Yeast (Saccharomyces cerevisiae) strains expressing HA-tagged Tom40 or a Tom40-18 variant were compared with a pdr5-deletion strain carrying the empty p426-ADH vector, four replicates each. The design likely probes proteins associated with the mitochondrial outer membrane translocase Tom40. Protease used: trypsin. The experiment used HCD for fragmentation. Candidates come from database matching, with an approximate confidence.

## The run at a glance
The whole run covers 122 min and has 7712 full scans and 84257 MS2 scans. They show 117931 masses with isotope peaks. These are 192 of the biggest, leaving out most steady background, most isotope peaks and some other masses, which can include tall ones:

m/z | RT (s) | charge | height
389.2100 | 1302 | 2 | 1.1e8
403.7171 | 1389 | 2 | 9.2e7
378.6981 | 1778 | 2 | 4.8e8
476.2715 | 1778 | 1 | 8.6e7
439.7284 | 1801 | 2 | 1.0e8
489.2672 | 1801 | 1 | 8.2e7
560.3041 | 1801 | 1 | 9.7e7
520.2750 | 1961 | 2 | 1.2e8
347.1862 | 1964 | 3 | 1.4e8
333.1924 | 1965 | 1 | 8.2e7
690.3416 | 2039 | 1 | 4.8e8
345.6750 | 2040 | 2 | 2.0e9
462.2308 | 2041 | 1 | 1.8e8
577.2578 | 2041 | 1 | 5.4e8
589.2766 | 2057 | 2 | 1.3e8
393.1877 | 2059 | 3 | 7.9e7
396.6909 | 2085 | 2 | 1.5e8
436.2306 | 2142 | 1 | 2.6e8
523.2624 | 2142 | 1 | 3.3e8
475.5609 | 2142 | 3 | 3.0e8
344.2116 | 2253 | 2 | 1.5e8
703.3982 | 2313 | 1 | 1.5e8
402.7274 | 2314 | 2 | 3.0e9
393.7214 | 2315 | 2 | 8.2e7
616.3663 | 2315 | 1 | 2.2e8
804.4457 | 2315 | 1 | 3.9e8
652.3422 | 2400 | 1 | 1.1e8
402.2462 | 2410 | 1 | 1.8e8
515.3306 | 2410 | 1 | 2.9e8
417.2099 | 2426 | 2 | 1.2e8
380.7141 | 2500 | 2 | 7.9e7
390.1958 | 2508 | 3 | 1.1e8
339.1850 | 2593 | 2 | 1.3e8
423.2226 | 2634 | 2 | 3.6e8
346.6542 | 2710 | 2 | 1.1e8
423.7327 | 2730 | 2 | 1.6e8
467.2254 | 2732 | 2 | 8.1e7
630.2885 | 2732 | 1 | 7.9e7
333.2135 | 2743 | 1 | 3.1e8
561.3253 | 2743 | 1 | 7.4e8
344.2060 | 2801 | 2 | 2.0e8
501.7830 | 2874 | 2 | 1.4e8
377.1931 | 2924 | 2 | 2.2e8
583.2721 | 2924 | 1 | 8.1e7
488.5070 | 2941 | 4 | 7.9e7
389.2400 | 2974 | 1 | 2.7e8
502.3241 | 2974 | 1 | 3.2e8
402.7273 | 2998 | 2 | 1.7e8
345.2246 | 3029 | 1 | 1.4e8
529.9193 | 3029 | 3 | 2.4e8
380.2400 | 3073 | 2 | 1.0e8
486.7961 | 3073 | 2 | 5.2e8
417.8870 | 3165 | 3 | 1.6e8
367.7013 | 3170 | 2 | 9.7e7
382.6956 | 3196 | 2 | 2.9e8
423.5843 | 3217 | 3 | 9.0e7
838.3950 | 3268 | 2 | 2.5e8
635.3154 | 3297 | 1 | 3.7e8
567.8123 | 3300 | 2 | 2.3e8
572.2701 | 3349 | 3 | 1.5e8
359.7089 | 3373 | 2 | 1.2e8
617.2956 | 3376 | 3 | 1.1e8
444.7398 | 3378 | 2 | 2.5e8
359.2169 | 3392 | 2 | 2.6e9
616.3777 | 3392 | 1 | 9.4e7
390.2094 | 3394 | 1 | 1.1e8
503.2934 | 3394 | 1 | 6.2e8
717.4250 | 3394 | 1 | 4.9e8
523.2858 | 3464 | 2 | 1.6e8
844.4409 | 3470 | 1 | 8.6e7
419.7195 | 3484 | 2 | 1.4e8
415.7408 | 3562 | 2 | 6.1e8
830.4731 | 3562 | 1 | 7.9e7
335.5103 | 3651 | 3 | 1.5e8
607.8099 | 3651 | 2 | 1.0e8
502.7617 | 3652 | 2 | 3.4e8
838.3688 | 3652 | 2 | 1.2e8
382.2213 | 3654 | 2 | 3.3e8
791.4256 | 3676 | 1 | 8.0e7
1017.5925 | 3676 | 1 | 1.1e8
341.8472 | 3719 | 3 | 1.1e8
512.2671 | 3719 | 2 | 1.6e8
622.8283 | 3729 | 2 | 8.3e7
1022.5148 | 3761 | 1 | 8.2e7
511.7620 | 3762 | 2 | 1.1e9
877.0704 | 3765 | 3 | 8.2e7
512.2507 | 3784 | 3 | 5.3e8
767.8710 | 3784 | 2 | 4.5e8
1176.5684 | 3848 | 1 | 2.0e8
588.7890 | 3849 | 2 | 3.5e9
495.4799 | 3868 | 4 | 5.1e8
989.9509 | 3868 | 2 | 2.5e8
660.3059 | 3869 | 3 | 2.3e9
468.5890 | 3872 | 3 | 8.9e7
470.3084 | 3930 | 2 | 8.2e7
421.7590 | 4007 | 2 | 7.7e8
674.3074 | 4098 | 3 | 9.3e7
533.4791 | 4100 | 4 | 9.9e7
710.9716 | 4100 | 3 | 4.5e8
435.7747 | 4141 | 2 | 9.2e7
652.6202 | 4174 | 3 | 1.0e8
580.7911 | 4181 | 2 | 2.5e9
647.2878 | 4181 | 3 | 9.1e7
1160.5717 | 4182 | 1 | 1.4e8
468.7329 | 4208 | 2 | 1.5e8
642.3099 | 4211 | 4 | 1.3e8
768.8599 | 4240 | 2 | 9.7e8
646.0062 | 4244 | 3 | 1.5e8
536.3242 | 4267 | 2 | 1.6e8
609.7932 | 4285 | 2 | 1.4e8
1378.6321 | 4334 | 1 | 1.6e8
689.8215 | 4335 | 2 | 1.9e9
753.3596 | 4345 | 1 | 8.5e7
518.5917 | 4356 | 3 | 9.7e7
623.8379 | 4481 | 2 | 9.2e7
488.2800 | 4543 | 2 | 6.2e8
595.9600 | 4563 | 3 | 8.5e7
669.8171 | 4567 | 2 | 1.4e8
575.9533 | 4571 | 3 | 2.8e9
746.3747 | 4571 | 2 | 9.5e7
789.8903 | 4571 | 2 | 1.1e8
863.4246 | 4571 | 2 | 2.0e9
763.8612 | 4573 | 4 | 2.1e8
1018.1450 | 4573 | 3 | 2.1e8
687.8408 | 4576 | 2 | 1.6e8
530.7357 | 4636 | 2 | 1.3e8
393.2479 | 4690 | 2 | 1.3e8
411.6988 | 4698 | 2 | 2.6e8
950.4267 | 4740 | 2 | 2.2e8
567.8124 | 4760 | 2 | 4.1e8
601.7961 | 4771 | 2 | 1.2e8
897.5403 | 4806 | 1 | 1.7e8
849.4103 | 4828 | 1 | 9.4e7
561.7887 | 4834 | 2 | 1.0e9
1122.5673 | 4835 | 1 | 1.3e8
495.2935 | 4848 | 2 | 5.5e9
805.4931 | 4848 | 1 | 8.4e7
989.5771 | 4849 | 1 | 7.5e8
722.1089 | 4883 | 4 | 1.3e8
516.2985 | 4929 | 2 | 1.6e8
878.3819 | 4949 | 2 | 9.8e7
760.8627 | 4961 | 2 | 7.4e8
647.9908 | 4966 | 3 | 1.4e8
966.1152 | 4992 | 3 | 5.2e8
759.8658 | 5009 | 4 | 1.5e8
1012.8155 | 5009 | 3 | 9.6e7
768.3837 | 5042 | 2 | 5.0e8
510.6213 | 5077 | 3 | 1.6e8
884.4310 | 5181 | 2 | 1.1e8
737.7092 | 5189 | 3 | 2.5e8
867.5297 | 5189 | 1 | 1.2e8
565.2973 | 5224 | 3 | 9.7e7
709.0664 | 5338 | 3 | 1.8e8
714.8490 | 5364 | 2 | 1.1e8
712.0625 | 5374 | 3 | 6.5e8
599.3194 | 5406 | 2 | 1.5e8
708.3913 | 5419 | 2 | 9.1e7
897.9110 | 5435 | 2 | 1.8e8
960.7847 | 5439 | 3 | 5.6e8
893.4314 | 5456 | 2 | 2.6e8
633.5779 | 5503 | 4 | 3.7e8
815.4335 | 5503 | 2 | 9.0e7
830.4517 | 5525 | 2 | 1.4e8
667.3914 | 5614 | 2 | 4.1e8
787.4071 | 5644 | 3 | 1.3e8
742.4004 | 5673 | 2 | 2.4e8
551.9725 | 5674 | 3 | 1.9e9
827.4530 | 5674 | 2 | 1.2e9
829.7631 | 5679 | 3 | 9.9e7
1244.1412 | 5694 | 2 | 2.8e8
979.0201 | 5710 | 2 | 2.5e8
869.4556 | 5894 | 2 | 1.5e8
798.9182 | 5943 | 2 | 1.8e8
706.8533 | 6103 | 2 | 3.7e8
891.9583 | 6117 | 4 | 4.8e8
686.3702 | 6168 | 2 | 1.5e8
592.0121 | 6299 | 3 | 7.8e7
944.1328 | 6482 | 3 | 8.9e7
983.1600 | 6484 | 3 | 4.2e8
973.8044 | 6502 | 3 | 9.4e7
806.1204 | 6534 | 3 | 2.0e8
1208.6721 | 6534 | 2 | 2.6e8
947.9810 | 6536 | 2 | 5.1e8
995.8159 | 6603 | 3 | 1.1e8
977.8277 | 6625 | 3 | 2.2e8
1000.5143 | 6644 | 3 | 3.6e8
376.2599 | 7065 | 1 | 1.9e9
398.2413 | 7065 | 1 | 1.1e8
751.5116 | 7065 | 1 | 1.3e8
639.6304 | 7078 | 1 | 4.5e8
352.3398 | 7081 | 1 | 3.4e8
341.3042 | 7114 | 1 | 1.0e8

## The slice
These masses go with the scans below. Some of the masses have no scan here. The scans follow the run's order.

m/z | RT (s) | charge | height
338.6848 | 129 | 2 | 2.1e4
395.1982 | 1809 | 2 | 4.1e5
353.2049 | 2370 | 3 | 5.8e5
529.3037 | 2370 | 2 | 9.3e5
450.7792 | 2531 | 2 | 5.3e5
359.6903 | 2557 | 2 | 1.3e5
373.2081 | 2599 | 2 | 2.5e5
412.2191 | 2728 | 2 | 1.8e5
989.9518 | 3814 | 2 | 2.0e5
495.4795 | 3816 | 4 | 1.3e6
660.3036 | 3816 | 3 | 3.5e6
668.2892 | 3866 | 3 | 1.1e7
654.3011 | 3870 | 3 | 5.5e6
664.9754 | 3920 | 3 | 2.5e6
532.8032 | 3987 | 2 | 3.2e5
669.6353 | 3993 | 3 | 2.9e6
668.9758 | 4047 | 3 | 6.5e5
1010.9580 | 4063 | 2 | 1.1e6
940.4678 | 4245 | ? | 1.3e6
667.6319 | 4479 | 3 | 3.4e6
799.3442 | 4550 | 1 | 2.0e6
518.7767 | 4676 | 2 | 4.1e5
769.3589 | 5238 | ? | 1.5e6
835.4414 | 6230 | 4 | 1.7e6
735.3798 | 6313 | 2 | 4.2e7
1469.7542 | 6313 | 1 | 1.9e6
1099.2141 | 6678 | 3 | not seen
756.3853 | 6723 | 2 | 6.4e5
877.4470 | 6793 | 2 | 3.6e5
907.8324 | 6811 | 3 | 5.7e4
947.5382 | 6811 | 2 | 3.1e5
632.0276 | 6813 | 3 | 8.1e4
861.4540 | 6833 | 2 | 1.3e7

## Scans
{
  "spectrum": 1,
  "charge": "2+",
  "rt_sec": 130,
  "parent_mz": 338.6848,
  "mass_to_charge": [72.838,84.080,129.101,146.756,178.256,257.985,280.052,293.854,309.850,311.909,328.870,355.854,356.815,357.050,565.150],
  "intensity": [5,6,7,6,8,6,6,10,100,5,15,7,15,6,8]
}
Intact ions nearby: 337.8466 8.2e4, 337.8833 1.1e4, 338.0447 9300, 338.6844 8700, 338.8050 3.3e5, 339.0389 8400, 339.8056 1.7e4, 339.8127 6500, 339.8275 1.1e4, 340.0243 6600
Identified fragments:
84.080	immonium K-NH3
129.101	y1-H2O
Possible sequences:
1) KTGDGAK	tentative, 40%

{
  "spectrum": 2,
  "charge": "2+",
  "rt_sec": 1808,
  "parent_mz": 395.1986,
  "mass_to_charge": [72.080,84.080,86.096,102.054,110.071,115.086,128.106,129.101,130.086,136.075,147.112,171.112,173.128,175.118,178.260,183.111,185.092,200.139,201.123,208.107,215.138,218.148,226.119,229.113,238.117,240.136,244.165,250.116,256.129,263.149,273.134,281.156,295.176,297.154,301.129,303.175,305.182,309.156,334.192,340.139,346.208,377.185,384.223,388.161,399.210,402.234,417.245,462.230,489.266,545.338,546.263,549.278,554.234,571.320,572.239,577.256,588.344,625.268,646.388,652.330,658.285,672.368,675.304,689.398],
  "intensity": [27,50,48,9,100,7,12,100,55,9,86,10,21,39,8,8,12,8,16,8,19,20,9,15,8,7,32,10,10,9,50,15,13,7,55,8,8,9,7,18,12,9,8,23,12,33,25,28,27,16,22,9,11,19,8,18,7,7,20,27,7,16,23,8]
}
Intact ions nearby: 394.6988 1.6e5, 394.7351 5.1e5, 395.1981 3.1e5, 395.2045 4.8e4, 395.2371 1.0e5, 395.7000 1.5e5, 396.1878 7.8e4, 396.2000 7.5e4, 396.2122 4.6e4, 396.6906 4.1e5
Identified fragments:
84.080	immonium K-NH3
110.071	immonium H
129.101	y1-H2O
130.086	y1-NH3
136.075	immonium Y
147.112	y1
185.092	internal SP
200.139	y2-H2O
201.123	y2-NH3
218.148	y2
238.117	internal PSA-H2O
256.129	internal PSA
273.134	a2
301.129	b2
305.182	y3
384.223	y4-H2O
388.161	b3
402.234	y4
489.266	y5
554.234	b5-H2O
572.239	b5
625.268	b6-H2O
652.330	y6
Possible sequences:
1) HYSPSAK	firm, 99%

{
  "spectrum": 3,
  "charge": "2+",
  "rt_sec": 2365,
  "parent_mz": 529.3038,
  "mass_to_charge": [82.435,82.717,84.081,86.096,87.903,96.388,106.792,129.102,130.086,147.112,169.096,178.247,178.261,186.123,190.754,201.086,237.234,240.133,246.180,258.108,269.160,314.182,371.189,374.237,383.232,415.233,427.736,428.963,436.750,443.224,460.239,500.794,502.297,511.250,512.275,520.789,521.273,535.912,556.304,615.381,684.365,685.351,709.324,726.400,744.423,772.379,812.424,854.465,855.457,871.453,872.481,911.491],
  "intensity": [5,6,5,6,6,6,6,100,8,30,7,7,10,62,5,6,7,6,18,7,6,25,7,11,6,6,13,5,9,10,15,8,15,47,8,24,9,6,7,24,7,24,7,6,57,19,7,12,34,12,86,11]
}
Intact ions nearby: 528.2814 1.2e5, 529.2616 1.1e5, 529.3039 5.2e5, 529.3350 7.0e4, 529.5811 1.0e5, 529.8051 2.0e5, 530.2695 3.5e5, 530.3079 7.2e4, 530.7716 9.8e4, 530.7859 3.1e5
Identified fragments:
84.081	immonium K-NH3
86.096	immonium L/I
129.102	y1-H2O
130.086	y1-NH3
147.112	y1
169.096	b2-NH3
186.123	b2
246.180	y2
258.108	internal QE
314.182	b3
371.189	internal QEL
374.237	y3
427.736	y7-H2O 2+
443.224	b4
500.794	y8 2+
502.297	y4
520.789	p-NH3 2+
556.304	b5
615.381	y5
684.365	b6
744.423	y6
812.424	b7
854.465	y7-H2O
855.457	y7-NH3
872.481	y7
911.491	b8
Possible sequences:
1) GKQELQQVK	firm, 99%
Likely co-fragmented peptide: STVSPQPESK (2+, m/z 530.27): y4 460.239, y6 685.351, y7 772.379, y8 871.453

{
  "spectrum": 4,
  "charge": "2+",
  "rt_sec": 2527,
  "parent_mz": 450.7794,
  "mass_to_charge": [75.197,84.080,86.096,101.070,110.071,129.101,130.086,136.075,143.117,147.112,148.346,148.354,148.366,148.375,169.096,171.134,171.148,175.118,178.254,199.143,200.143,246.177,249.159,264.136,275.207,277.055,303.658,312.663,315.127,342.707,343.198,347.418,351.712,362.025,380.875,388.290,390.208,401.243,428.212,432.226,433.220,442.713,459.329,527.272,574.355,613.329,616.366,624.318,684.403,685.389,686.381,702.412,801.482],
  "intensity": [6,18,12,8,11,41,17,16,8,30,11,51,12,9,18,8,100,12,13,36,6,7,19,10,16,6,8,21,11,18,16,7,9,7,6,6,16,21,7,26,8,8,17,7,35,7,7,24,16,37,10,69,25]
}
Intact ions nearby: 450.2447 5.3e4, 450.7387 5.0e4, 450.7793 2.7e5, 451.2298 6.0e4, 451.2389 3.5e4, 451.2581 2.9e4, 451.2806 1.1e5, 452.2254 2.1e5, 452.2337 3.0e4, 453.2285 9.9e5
Identified fragments:
84.080	immonium K-NH3
86.096	immonium L/I
101.070	immonium Q
129.101	y1-H2O
130.086	y1-NH3
147.112	y1
171.148	a2
199.143	b2
275.207	y2
315.127	internal QDA
342.707	y6-H2O 2+
343.198	y6-NH3 2+
351.712	y6 2+
388.290	y3
401.243	y7 2+
428.212	internal QDAL
459.329	y4
574.355	y5
684.403	y6-H2O
685.389	y6-NH3
702.412	y6
801.482	y7
Possible sequences:
1) VVQDALKK	firm, 99%

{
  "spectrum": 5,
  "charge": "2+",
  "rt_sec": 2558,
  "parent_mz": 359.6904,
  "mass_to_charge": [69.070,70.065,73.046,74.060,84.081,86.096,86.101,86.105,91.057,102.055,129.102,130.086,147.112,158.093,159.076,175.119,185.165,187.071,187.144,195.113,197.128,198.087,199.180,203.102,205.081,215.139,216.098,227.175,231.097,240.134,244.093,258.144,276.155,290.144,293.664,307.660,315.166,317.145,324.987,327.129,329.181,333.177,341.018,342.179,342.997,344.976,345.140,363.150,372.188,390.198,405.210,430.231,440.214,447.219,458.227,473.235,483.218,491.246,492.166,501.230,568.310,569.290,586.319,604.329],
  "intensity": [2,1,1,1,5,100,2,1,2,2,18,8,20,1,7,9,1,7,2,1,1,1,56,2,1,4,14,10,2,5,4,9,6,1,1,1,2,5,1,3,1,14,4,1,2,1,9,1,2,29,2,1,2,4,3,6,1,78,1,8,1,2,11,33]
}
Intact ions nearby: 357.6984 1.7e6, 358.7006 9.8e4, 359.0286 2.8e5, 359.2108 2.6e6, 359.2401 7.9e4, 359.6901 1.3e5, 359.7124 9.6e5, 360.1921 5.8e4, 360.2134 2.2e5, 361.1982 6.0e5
Identified fragments:
84.081	immonium K-NH3
102.055	immonium E
129.102	y1-H2O
130.086	y1-NH3
147.112	y1
315.166	y3-H2O
329.181	b3
333.177	y3
372.188	y4-H2O
390.198	y4
473.235	a5
483.218	b5-H2O
501.230	b5
Possible sequences:
1) KAEGDAK	tentative, 45%
2) GEKGAEK	speculative, 15%
3) K(+42.01)TGDGAK	speculative, 10%

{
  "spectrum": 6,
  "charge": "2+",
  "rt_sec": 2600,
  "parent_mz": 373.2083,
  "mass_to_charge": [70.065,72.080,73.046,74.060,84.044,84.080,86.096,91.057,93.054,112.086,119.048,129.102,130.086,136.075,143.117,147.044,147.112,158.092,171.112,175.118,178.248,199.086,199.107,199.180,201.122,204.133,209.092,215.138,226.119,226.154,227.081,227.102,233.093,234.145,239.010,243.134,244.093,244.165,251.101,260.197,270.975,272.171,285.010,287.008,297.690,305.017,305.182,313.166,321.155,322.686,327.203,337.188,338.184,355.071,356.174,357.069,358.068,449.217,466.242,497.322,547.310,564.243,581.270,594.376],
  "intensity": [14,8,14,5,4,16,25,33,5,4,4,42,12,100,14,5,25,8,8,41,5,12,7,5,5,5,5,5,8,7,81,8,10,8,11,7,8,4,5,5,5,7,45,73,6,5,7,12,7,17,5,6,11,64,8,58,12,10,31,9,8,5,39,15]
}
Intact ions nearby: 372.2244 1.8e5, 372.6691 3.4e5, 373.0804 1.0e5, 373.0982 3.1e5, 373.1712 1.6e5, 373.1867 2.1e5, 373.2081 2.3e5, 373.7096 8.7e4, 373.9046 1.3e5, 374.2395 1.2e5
Identified fragments:
70.065	immonium P
74.060	a1
84.044	immonium E-H2O
84.080	immonium K-NH3
86.096	immonium L/I
129.102	y1-H2O
130.086	y1-NH3
147.112	y1
171.112	a2
199.107	b2
201.122	y4-NH3 2+
234.145	y2
305.182	y3
322.686	y6 2+
547.310	y5
Possible sequences:
1) TPEIASK	good, 90%

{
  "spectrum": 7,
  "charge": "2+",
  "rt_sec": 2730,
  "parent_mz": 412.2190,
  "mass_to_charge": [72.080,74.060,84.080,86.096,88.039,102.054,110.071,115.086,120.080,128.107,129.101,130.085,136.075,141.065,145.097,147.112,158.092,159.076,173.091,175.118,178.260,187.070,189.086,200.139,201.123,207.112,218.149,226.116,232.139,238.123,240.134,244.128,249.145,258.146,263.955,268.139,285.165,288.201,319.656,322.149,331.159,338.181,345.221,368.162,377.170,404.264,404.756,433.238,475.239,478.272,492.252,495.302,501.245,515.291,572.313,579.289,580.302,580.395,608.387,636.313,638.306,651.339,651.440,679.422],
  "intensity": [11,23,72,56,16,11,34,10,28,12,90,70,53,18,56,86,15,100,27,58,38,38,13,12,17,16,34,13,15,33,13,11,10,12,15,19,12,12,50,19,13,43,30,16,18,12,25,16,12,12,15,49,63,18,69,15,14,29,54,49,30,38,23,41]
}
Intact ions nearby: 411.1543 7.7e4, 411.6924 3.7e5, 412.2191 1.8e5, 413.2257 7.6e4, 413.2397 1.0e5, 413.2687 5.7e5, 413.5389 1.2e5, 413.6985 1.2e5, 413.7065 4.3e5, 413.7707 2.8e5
Identified fragments:
74.060	a1
84.080	immonium K-NH3
120.080	immonium F
129.101	y1-H2O
130.085	y1-NH3
145.097	a2
147.112	y1
173.091	b2
200.139	y2-H2O
201.123	y2-NH3
218.149	y2
226.116	b3-H2O
244.128	b3
433.238	y4
580.302	y5
651.339	y6
Possible sequences:
1) TAAFTNAK	firm, 99%

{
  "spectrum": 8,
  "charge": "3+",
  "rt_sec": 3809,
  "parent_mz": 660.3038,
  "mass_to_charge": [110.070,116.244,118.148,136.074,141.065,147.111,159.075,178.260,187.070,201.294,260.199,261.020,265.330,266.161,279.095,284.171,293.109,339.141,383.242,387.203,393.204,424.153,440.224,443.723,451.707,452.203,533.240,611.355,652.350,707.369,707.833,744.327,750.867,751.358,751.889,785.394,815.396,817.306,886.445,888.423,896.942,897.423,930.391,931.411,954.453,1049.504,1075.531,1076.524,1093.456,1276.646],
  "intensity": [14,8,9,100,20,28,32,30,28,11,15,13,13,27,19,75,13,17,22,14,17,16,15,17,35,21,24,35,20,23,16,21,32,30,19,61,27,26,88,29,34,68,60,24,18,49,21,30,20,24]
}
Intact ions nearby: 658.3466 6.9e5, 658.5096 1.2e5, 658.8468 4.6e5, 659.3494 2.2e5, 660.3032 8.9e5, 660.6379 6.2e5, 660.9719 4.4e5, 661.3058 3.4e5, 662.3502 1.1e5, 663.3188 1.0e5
Identified fragments:
110.070	immonium H
136.074	immonium Y
147.111	y1
159.075	a2
187.070	b2
266.161	y2-H2O
279.095	internal DY
284.171	y2
339.141	internal SHN
383.242	y3
393.204	y6 2+
443.723	y7 2+
611.355	y5
750.867	y12 2+
785.394	y6
815.396	y13 2+
817.306	b7
886.445	y7
888.423	y14-NH3 2+
930.391	b8
1049.504	y8
1093.456	b9
1276.646	y10
Possible sequences:
1) ADYESHNLYTC[+71.0371]EVVHK	good, 90%

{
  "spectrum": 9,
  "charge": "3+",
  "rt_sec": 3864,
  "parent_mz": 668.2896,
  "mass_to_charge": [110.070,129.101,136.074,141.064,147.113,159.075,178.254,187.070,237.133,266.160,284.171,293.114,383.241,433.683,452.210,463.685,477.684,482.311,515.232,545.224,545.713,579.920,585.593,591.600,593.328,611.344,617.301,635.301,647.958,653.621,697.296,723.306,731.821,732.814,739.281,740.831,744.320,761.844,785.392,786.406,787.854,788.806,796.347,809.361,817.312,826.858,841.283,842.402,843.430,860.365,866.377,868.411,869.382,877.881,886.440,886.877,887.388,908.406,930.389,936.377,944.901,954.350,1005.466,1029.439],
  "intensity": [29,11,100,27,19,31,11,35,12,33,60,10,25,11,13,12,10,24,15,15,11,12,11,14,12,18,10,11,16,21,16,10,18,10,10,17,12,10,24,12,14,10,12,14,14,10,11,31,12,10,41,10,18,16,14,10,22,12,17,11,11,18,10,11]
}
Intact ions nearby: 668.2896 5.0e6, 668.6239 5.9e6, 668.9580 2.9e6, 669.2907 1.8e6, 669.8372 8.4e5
Identified fragments:
110.070	immonium H
129.101	y1-H2O
136.074	immonium Y
147.113	y1
159.075	a2
187.070	b2
266.160	y2-H2O
284.171	y2
383.241	y3
477.684	b8 2+
482.311	y4
611.344	y5
785.392	y6
841.283	b7
860.365	b14 2+
886.440	y7
954.350	b8
Possible sequences:
1) ADYESHNLYTC(+71.04)EVVHK with an aluminium ion in place of three protons (+23.958 Da) (unlocalised)	tentative, 40%

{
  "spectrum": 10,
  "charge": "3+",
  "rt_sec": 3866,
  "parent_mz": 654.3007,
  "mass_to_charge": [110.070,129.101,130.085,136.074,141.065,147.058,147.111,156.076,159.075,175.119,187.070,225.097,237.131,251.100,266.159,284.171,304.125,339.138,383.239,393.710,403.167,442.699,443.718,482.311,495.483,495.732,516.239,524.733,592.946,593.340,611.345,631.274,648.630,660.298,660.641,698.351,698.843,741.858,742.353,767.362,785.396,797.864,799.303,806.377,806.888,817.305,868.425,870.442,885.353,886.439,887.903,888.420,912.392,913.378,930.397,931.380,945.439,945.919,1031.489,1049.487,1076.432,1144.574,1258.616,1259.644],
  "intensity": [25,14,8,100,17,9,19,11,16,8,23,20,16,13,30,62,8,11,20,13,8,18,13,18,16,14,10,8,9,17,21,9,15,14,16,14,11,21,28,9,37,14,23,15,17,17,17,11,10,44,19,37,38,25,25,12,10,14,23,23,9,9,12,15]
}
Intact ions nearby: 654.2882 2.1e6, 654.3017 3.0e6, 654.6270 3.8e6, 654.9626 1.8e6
Identified fragments: no ion series assigned
Possible sequences: no reliable match

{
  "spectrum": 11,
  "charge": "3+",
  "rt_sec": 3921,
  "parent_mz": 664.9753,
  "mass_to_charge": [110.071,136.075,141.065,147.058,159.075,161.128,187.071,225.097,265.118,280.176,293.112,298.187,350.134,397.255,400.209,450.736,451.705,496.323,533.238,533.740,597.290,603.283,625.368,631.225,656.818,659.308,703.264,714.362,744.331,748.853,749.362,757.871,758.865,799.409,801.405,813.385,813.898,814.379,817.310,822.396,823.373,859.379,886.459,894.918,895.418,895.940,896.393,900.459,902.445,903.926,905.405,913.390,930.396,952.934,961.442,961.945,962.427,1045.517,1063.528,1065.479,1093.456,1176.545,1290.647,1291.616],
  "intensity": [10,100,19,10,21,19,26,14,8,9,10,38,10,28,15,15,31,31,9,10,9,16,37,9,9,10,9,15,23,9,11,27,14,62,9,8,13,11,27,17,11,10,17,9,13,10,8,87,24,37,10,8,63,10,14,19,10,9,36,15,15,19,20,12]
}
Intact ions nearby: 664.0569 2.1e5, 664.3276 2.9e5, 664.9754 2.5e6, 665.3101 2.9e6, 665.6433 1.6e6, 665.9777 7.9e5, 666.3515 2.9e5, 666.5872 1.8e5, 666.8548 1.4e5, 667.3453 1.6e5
Identified fragments: no ion series assigned
Possible sequences: not identified

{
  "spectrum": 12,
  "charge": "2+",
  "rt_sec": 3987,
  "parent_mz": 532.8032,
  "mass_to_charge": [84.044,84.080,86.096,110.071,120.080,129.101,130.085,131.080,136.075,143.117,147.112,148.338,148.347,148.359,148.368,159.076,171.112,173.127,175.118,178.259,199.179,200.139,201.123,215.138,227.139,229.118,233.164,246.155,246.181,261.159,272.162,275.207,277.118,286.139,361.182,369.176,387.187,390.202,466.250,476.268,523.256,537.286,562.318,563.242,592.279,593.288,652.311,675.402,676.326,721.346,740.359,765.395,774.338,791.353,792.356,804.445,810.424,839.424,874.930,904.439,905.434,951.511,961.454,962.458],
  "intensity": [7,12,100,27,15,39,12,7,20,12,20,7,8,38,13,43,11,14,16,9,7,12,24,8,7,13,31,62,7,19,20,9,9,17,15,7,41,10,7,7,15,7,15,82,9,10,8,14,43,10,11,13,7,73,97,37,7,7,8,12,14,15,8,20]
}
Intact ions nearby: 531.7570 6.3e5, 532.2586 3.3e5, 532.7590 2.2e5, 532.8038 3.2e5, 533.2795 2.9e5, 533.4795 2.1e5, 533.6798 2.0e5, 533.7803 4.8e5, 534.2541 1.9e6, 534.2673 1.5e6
Identified fragments:
84.044	immonium E-H2O
84.080	immonium K-NH3
86.096	immonium L/I
120.080	immonium F
129.101	y1-H2O
130.085	y1-NH3
147.112	y1
233.164	a2
261.159	b2
272.162	internal ISA
275.207	y2
390.202	b3
562.318	y5
675.402	y6
804.445	y7
951.511	y8
Possible sequences:
1) LFEISAEKK	firm, 99%

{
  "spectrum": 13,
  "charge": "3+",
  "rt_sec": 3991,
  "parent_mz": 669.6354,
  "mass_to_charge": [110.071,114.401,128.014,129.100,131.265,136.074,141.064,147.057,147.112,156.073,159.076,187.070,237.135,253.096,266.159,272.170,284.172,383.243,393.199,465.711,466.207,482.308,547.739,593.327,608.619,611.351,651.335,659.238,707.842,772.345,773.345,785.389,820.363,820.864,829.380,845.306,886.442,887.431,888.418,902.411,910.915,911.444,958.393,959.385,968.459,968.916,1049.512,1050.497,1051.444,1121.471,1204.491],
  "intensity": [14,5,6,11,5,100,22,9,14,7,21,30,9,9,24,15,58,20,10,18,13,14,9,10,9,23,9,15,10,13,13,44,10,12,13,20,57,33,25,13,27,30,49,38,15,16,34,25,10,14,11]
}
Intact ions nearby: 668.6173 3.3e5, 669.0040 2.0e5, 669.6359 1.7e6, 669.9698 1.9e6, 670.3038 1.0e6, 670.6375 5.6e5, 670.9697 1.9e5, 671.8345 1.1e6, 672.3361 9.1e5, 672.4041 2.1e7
Identified fragments:
110.071	immonium H
136.074	immonium Y
147.112	y1
159.076	a2
187.070	b2
237.135	internal VH
266.159	y2-H2O
284.172	y2
383.243	y3
393.199	y6 2+
482.308	y4
611.351	y5
785.389	y6
820.864	y13-NH3 2+
829.380	y13 2+
845.306	b7
886.442	y7
902.411	y14-NH3 2+
910.915	y14 2+
958.393	b8
1049.512	y8
1121.471	b9
1204.491	b10-H2O
Possible sequences:
1) ADYES[+27.9949]HNLYTC[+71.0371]EVVHK	speculative, 35%

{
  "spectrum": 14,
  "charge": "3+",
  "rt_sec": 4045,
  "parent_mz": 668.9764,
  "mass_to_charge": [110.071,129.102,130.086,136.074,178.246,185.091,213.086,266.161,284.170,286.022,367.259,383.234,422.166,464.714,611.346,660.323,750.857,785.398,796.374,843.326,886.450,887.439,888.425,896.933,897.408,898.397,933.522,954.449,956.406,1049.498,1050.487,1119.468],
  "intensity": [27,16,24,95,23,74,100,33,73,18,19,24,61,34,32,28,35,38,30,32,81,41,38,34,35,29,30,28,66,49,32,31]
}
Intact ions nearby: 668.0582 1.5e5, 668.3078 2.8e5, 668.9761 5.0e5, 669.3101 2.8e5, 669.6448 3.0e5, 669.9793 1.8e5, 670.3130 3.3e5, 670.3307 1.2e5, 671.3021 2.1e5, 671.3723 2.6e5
Identified fragments:
110.071	immonium H
129.102	y1-H2O
130.086	y1-NH3
136.074	immonium Y
185.091	a2
213.086	b2
266.161	y2-H2O
284.170	y2
383.234	y3
422.166	b7 2+
611.346	y5
750.857	y12 2+
785.398	y6
843.326	b7
886.450	y7
896.933	y14 2+
954.449	y15 2+
956.406	b8
1049.498	y8
1119.468	b9
Possible sequences:
1) [+26.0157]-ADYESHNLYTC[+71.0371]EVVHK	speculative, 35%

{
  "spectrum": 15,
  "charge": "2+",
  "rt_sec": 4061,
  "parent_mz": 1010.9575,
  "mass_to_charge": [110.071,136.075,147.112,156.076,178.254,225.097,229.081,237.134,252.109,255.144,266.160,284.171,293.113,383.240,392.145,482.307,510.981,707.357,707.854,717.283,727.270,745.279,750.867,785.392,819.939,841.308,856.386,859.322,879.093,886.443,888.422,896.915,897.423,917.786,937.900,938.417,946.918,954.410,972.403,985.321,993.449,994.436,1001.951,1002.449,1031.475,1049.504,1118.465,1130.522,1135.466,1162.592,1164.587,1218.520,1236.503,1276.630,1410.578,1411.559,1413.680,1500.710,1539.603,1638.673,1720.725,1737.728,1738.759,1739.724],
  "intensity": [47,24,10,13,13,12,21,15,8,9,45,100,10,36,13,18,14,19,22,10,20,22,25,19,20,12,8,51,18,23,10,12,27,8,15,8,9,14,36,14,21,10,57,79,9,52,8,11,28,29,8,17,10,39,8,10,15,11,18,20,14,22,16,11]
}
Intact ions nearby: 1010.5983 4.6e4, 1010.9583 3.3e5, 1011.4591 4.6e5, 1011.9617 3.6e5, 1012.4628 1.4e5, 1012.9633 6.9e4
Identified fragments:
110.071	immonium H
136.075	immonium Y
147.112	y1
225.097	internal SH
229.081	b2
237.134	internal VH
252.109	internal HN
266.160	y2-H2O
284.171	y2
293.113	internal YE
383.240	y3
392.145	b3
482.307	y4
707.357	y11 2+
707.854	y11 2+ iso1
717.283	a6
727.270	b6-H2O
745.279	b6
750.867	y12 2+
785.392	y6
841.308	b7-H2O
859.322	b7
886.443	y7
896.915	y14 2+
937.900	b15 2+
972.403	b8
1001.951	p-H2O 2+
1002.449	p-NH3 2+
1049.504	y8
1135.466	b9
1162.592	y9
1218.520	b10-H2O
1236.503	b10
1276.630	y10
1410.578	b11
1413.680	y11
1500.710	y12
1539.603	b12
1638.673	b13
1720.725	b14-NH3
1737.728	b14
Possible sequences:
1) [+42.0106]-ADYESHNLYTC[+71.0371]EVVHK	tentative, 40%

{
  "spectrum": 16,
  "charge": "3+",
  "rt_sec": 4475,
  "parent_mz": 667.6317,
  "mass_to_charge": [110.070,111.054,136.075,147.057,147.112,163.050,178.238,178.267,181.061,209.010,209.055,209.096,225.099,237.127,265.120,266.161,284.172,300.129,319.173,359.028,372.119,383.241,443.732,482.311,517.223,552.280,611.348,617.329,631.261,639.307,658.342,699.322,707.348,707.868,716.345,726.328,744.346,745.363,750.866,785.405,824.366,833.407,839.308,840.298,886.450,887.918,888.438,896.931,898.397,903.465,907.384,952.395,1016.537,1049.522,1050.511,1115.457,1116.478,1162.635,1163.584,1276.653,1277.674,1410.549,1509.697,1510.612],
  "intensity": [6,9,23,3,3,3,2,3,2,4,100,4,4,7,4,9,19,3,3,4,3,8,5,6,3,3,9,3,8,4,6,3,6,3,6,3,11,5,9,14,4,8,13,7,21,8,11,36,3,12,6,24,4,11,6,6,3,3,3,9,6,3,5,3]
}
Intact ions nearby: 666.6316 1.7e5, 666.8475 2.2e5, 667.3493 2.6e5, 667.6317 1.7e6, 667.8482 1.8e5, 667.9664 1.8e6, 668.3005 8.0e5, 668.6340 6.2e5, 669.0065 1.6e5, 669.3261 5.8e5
Identified fragments:
110.070	immonium H
136.075	immonium Y
147.112	y1
181.061	a2
209.055	b2
225.099	internal SH
237.127	internal YT-CO
265.120	internal YT
266.161	y2-H2O
284.172	y2
372.119	b3
383.241	y3
443.732	y7 2+
482.311	y4
611.348	y5
707.348	y11 2+
750.866	y12 2+
785.405	y6
839.308	b7
886.450	y7
887.918	y14-H2O 2+
896.931	y14 2+
952.395	b8
1049.522	y8
1115.457	b9
1276.653	y10
Possible sequences:
1) ADYESHNLYTC(+71.04)EVVHK + a sodium ion in place of a proton (+21.982 Da) (site open)	tentative, 40%

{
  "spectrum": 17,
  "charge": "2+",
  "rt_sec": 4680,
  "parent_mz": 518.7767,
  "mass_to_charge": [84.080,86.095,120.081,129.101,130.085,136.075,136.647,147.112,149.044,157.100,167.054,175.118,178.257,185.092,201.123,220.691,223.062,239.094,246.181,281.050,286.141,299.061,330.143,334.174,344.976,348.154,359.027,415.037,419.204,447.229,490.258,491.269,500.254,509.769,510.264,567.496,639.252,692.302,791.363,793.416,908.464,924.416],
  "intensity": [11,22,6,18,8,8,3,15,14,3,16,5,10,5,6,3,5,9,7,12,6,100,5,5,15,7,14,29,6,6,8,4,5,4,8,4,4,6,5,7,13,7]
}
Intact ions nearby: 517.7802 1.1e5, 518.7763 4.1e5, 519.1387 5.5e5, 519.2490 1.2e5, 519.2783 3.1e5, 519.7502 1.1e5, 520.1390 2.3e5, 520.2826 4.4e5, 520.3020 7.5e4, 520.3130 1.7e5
Identified fragments:
84.080	immonium K-NH3
120.081	immonium F
129.101	y1-H2O
130.085	y1-NH3
147.112	y1
246.181	y2
509.769	p-H2O 2+
510.264	p-NH3 2+
692.302	b5
791.363	b6
793.416	y6
908.464	y7
Possible sequences:
1) KDWDFVVK	firm, 98%

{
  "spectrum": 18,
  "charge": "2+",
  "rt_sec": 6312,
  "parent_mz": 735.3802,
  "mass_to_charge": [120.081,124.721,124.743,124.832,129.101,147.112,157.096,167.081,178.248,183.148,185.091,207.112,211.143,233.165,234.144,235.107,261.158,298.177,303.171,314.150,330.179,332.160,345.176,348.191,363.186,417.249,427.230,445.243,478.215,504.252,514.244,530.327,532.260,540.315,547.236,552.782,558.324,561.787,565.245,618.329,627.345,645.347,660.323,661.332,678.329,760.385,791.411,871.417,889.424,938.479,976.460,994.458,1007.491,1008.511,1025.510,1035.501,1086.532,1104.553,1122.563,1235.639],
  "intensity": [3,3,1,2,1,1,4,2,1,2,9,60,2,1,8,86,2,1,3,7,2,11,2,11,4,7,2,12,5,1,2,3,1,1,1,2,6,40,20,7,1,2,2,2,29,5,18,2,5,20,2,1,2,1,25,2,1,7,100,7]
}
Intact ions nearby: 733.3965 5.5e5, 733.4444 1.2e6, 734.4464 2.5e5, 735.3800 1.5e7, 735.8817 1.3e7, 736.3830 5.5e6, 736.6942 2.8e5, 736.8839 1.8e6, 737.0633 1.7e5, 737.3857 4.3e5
Identified fragments:
120.081	immonium F
129.101	y1-H2O
147.112	y1
157.096	internal PS-CO
167.081	internal PS-H2O
183.148	internal LP-CO
185.091	internal PS
207.112	a2
211.143	internal LP
233.165	internal FL-CO
234.144	y2
235.107	b2
261.158	internal FL
298.177	internal LPS
314.150	internal PSF-H2O
330.179	b3-H2O
332.160	internal PSF
345.176	y3-H2O
348.191	b3
363.186	y3
417.249	a4
427.230	b4-H2O
445.243	b4
478.215	y4
504.252	y9-H2O 2+
547.236	y5-H2O
552.782	y10-H2O 2+
558.324	internal PSFIL
561.787	y10 2+
565.245	y5
618.329	y11 2+
660.323	y6-H2O
661.332	b6-H2O
678.329	y6
791.411	y7
938.479	y8
1025.510	y9
1104.553	y10-H2O
1122.563	y10
1235.639	y11
Possible sequences:
1) SFLPSFILSDESK	firm, 99%

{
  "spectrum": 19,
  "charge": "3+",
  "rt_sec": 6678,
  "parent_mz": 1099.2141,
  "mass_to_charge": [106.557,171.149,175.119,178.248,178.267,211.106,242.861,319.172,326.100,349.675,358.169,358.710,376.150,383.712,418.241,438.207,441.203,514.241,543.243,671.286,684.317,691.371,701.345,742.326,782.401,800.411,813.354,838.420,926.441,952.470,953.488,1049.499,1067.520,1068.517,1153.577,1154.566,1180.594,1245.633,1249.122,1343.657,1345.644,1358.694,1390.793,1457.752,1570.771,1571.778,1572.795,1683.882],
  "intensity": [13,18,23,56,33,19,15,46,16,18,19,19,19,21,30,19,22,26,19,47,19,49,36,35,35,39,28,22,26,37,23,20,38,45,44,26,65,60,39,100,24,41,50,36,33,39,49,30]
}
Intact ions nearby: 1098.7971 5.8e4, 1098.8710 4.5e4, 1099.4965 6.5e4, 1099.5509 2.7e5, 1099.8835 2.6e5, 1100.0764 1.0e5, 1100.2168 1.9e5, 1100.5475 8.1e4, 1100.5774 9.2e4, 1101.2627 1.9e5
Identified fragments:
175.119	y1
319.172	y3
358.169	internal SGNV
418.241	y4
684.317	b7-NH3
691.371	y7
701.345	b7
782.401	b8-H2O
800.411	b8
952.470	y9
1049.499	y10-H2O
1067.520	y10
1068.517	b12
1180.594	y11
1343.657	y12
1570.771	y14
1571.778	y14 iso1
1683.882	y15
Possible sequences:
1) TLESGNVVPGGGC[+71.0371]VEAALNIYLDNFATTVGSR	good, 90%

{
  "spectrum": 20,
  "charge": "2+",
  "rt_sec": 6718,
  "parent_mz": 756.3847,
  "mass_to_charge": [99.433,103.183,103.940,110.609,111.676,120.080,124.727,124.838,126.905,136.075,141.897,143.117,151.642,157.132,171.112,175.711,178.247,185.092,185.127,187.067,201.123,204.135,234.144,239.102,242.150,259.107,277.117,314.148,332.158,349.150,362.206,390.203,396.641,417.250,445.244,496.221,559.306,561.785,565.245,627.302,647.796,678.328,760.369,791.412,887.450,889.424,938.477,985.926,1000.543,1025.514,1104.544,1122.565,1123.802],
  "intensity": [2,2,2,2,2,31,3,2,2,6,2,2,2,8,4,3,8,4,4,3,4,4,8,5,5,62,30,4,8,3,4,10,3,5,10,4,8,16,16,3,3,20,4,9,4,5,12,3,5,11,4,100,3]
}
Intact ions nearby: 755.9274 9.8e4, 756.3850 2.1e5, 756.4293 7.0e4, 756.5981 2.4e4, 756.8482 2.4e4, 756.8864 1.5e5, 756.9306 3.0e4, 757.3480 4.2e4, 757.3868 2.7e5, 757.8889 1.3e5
Compared with scan 18, this peptide measures about 42.01 Da heavier. Shared peaks include that scan's y2, y5, y6, y7, y8, y9, y10 and y10 2+. Shifted by that mass: that scan's b2 to 277.117, b3 to 390.203.
Identified fragments:
120.080	immonium F
185.092	internal PS
201.123	internal LS
234.144	y2
259.107	b2-H2O
277.117	b2
314.148	internal PSF-H2O
332.158	internal PSF
362.206	a3
390.203	b3
445.244	internal FLPS
561.785	y10 2+
565.245	y5
678.328	y6
791.412	y7
938.477	y8
1025.514	y9
1104.544	y10-H2O
1122.565	y10
Possible sequences:
1) (+42.01)-SFLPSFILSDESK	firm, 99%

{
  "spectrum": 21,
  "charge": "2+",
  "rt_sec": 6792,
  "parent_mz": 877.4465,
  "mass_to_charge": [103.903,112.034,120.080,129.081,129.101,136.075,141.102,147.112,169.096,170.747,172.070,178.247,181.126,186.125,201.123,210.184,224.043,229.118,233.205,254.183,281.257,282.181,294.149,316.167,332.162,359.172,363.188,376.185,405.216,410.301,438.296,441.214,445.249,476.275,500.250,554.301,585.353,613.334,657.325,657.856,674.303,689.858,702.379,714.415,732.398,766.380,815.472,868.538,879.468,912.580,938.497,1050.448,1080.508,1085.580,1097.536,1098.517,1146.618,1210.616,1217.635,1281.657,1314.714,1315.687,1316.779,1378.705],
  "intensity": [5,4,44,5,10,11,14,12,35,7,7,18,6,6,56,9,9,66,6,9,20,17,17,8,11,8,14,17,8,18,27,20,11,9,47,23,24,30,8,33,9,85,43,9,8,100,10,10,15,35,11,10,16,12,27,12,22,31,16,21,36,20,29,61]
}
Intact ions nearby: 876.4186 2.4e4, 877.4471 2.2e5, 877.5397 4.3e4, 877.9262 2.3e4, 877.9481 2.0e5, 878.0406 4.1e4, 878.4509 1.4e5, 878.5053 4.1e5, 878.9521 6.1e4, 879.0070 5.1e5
Identified fragments:
120.080	immonium F
129.101	y1-H2O
141.102	internal PA-CO
147.112	y1
169.096	internal PA
201.123	a2
229.118	b2
282.181	internal PAL
294.149	y2
316.167	internal FPA
332.162	internal LW(+31.99)
376.185	b3
441.214	y3
500.250	internal PALW(+31.99)
554.301	y4
613.334	internal PALW(+31.99)I
657.856	y11-CH4SO 2+
689.858	y11 2+
702.379	y6-CH4SO
766.380	y6
815.472	y7-CH4SO
879.468	y7
1080.508	y8-NH3
1085.580	b9
1097.536	y8
1146.618	y9-CH4SO
1210.616	y9
1281.657	y10
1314.714	y11-CH4SO
1378.705	y11
Possible sequences:
1) DLFPALW(+31.99)IPDLFM(+15.99)K	good, 90%

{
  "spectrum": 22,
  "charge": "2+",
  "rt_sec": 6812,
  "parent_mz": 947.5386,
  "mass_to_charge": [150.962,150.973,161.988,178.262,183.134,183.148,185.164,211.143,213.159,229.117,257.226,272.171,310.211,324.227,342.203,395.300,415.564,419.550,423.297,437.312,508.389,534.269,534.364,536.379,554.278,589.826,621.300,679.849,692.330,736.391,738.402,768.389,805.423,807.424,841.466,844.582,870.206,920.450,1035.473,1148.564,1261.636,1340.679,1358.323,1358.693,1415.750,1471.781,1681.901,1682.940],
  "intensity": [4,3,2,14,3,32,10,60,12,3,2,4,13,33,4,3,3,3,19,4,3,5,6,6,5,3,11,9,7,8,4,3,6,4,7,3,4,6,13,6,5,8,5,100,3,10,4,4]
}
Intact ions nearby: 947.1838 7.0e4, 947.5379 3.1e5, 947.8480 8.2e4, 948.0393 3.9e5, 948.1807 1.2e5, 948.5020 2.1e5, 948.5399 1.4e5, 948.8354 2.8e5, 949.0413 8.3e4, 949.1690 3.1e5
Identified fragments:
183.148	internal LP-CO
185.164	a2
211.143	internal LP
213.159	b2
229.117	internal ID
310.211	b3
324.227	internal LPI
342.203	internal LID
395.300	a4
423.297	b4
437.312	internal LPIL
508.389	a5
534.269	y4
534.364	internal PILPL
536.379	b5
554.278	internal PLIDD
621.300	y5
679.849	y12 2+
692.330	y6
736.391	y13 2+
805.423	y7
841.466	y15 2+
920.450	y8
1035.473	y9
1148.564	y10
1261.636	y11
1340.679	y12-H2O
1358.693	y12
1471.781	y13
1681.901	y15
Possible sequences:
1) VLPILPLIDDLASWNSK	firm, 99%

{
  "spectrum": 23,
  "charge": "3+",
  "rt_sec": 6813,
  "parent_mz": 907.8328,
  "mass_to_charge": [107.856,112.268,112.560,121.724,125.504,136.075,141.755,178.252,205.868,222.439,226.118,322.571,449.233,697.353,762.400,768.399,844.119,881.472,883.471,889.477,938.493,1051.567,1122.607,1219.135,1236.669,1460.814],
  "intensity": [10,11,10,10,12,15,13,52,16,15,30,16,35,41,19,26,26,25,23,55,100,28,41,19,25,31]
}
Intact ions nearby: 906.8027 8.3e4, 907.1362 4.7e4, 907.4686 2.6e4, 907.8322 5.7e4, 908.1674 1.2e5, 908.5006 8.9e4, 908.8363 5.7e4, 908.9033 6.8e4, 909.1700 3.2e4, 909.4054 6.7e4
Identified fragments:
136.075	immonium Y
768.399	y6
881.472	y7
938.493	y8
1051.567	y9
1122.607	y10
1460.814	y13
Possible sequences:
1) TGVAVASFLQSVTPQLALGLETLYSR	tentative, 60%

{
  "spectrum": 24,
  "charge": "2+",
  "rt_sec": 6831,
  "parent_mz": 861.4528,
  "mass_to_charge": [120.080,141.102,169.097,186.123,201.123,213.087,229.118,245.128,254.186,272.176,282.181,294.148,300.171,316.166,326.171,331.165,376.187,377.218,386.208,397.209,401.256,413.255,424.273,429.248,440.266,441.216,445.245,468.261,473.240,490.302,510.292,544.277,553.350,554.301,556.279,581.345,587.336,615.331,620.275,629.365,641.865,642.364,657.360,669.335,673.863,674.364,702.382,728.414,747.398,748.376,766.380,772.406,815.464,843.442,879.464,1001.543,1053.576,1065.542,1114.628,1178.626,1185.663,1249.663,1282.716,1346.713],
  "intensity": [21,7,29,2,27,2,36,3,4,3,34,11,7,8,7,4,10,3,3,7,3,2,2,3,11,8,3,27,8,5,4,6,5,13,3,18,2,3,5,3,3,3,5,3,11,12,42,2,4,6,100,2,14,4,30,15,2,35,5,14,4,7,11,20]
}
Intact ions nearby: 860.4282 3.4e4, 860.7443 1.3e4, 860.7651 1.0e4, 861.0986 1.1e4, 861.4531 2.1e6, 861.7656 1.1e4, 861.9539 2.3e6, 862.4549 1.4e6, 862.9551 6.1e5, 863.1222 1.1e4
Compared with scan 21, this peptide measures about 31.99 Da lighter. The peaks in common include that scan's b2, b3, y2, y3, y4, y6 and y7. Moved by the same mass: scan 21's b9 to 1053.576, y8 to 1065.542, y9 to 1178.626, y10 to 1249.663, y11 to 1346.713.
Identified fragments:
120.080	immonium F
141.102	internal PA-CO
169.097	internal PA
201.123	a2
213.087	internal PD
229.118	b2
245.128	internal FP
272.176	internal LW-CO
282.181	internal PAL
294.148	y2
300.171	internal LW
316.166	internal FPA
326.171	internal IPD
376.187	b3
377.218	y3-CH4SO
413.255	internal LWI
429.248	internal LFPA
441.216	y3
445.245	a4
468.261	internal PALW
473.240	b4
490.302	y4-CH4SO
544.277	b5
554.301	y4
581.345	internal PALWI
620.275	internal PDLFM(+15.99)
629.365	a6
641.865	y11-CH4SO 2+
642.364	y11-CH4SO 2+ iso1
657.360	b6
673.863	y11 2+
674.364	y11 2+ iso1
702.382	y6-CH4SO
747.398	y12 2+
748.376	y6-H2O
766.380	y6
815.464	y7-CH4SO
843.442	b7
879.464	y7
1001.543	y8-CH4SO
1053.576	b9
1065.542	y8
1114.628	y9-CH4SO
1178.626	y9
1185.663	y10-CH4SO
1249.663	y10
1282.716	y11-CH4SO
1346.713	y11
Possible sequences:
1) DLFPALWIPDLFM(+15.99)K	firm, 99%

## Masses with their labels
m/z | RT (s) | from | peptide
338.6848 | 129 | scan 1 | KTGDGAK (only a guess)
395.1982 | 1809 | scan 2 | HYSPSAK
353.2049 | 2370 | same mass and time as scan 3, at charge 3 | GKQELQQVK
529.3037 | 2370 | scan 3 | GKQELQQVK
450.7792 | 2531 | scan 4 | VVQDALKK
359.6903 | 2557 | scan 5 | KAEGDAK (only a guess)
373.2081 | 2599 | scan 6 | TPEIASK
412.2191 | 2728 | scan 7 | TAAFTNAK
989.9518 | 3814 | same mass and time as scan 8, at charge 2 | ADYESHNLYTC[+71.0371]EVVHK
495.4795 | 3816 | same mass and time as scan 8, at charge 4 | ADYESHNLYTC[+71.0371]EVVHK
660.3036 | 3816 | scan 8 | ADYESHNLYTC[+71.0371]EVVHK
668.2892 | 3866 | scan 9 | ADYESHNLYTC(+71.04)EVVHK, carrying an aluminium ion in place of three protons (+23.958 Da) at an undetermined site (only a guess)
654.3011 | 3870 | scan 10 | not assigned
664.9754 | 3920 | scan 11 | not assigned
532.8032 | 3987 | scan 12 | LFEISAEKK
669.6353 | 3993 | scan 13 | ADYES[+27.9949]HNLYTC[+71.0371]EVVHK (only a guess)
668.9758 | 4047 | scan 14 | [+26.0157]-ADYESHNLYTC[+71.0371]EVVHK (only a guess)
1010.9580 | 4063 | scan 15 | [+42.0106]-ADYESHNLYTC[+71.0371]EVVHK (only a guess)
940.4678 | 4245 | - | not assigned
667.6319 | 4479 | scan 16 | ADYESHNLYTC(+71.04)EVVHK and a sodium ion in place of a proton (+21.982 Da), position not fixed by the fragments (only a guess)
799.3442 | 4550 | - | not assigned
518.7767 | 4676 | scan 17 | KDWDFVVK
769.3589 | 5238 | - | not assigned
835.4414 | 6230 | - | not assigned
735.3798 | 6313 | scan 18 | SFLPSFILSDESK
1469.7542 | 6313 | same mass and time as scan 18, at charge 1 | SFLPSFILSDESK
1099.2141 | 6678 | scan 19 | TLESGNVVPGGGC[+71.0371]VEAALNIYLDNFATTVGSR
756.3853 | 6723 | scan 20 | (+42.01)-SFLPSFILSDESK
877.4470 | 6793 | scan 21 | DLFPALW(+31.99)IPDLFM(+15.99)K
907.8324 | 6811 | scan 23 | TGVAVASFLQSVTPQLALGLETLYSR (uncertain)
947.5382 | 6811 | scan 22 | VLPILPLIDDLASWNSK
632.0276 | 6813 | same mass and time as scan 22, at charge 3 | VLPILPLIDDLASWNSK
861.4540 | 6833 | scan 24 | DLFPALWIPDLFM(+15.99)K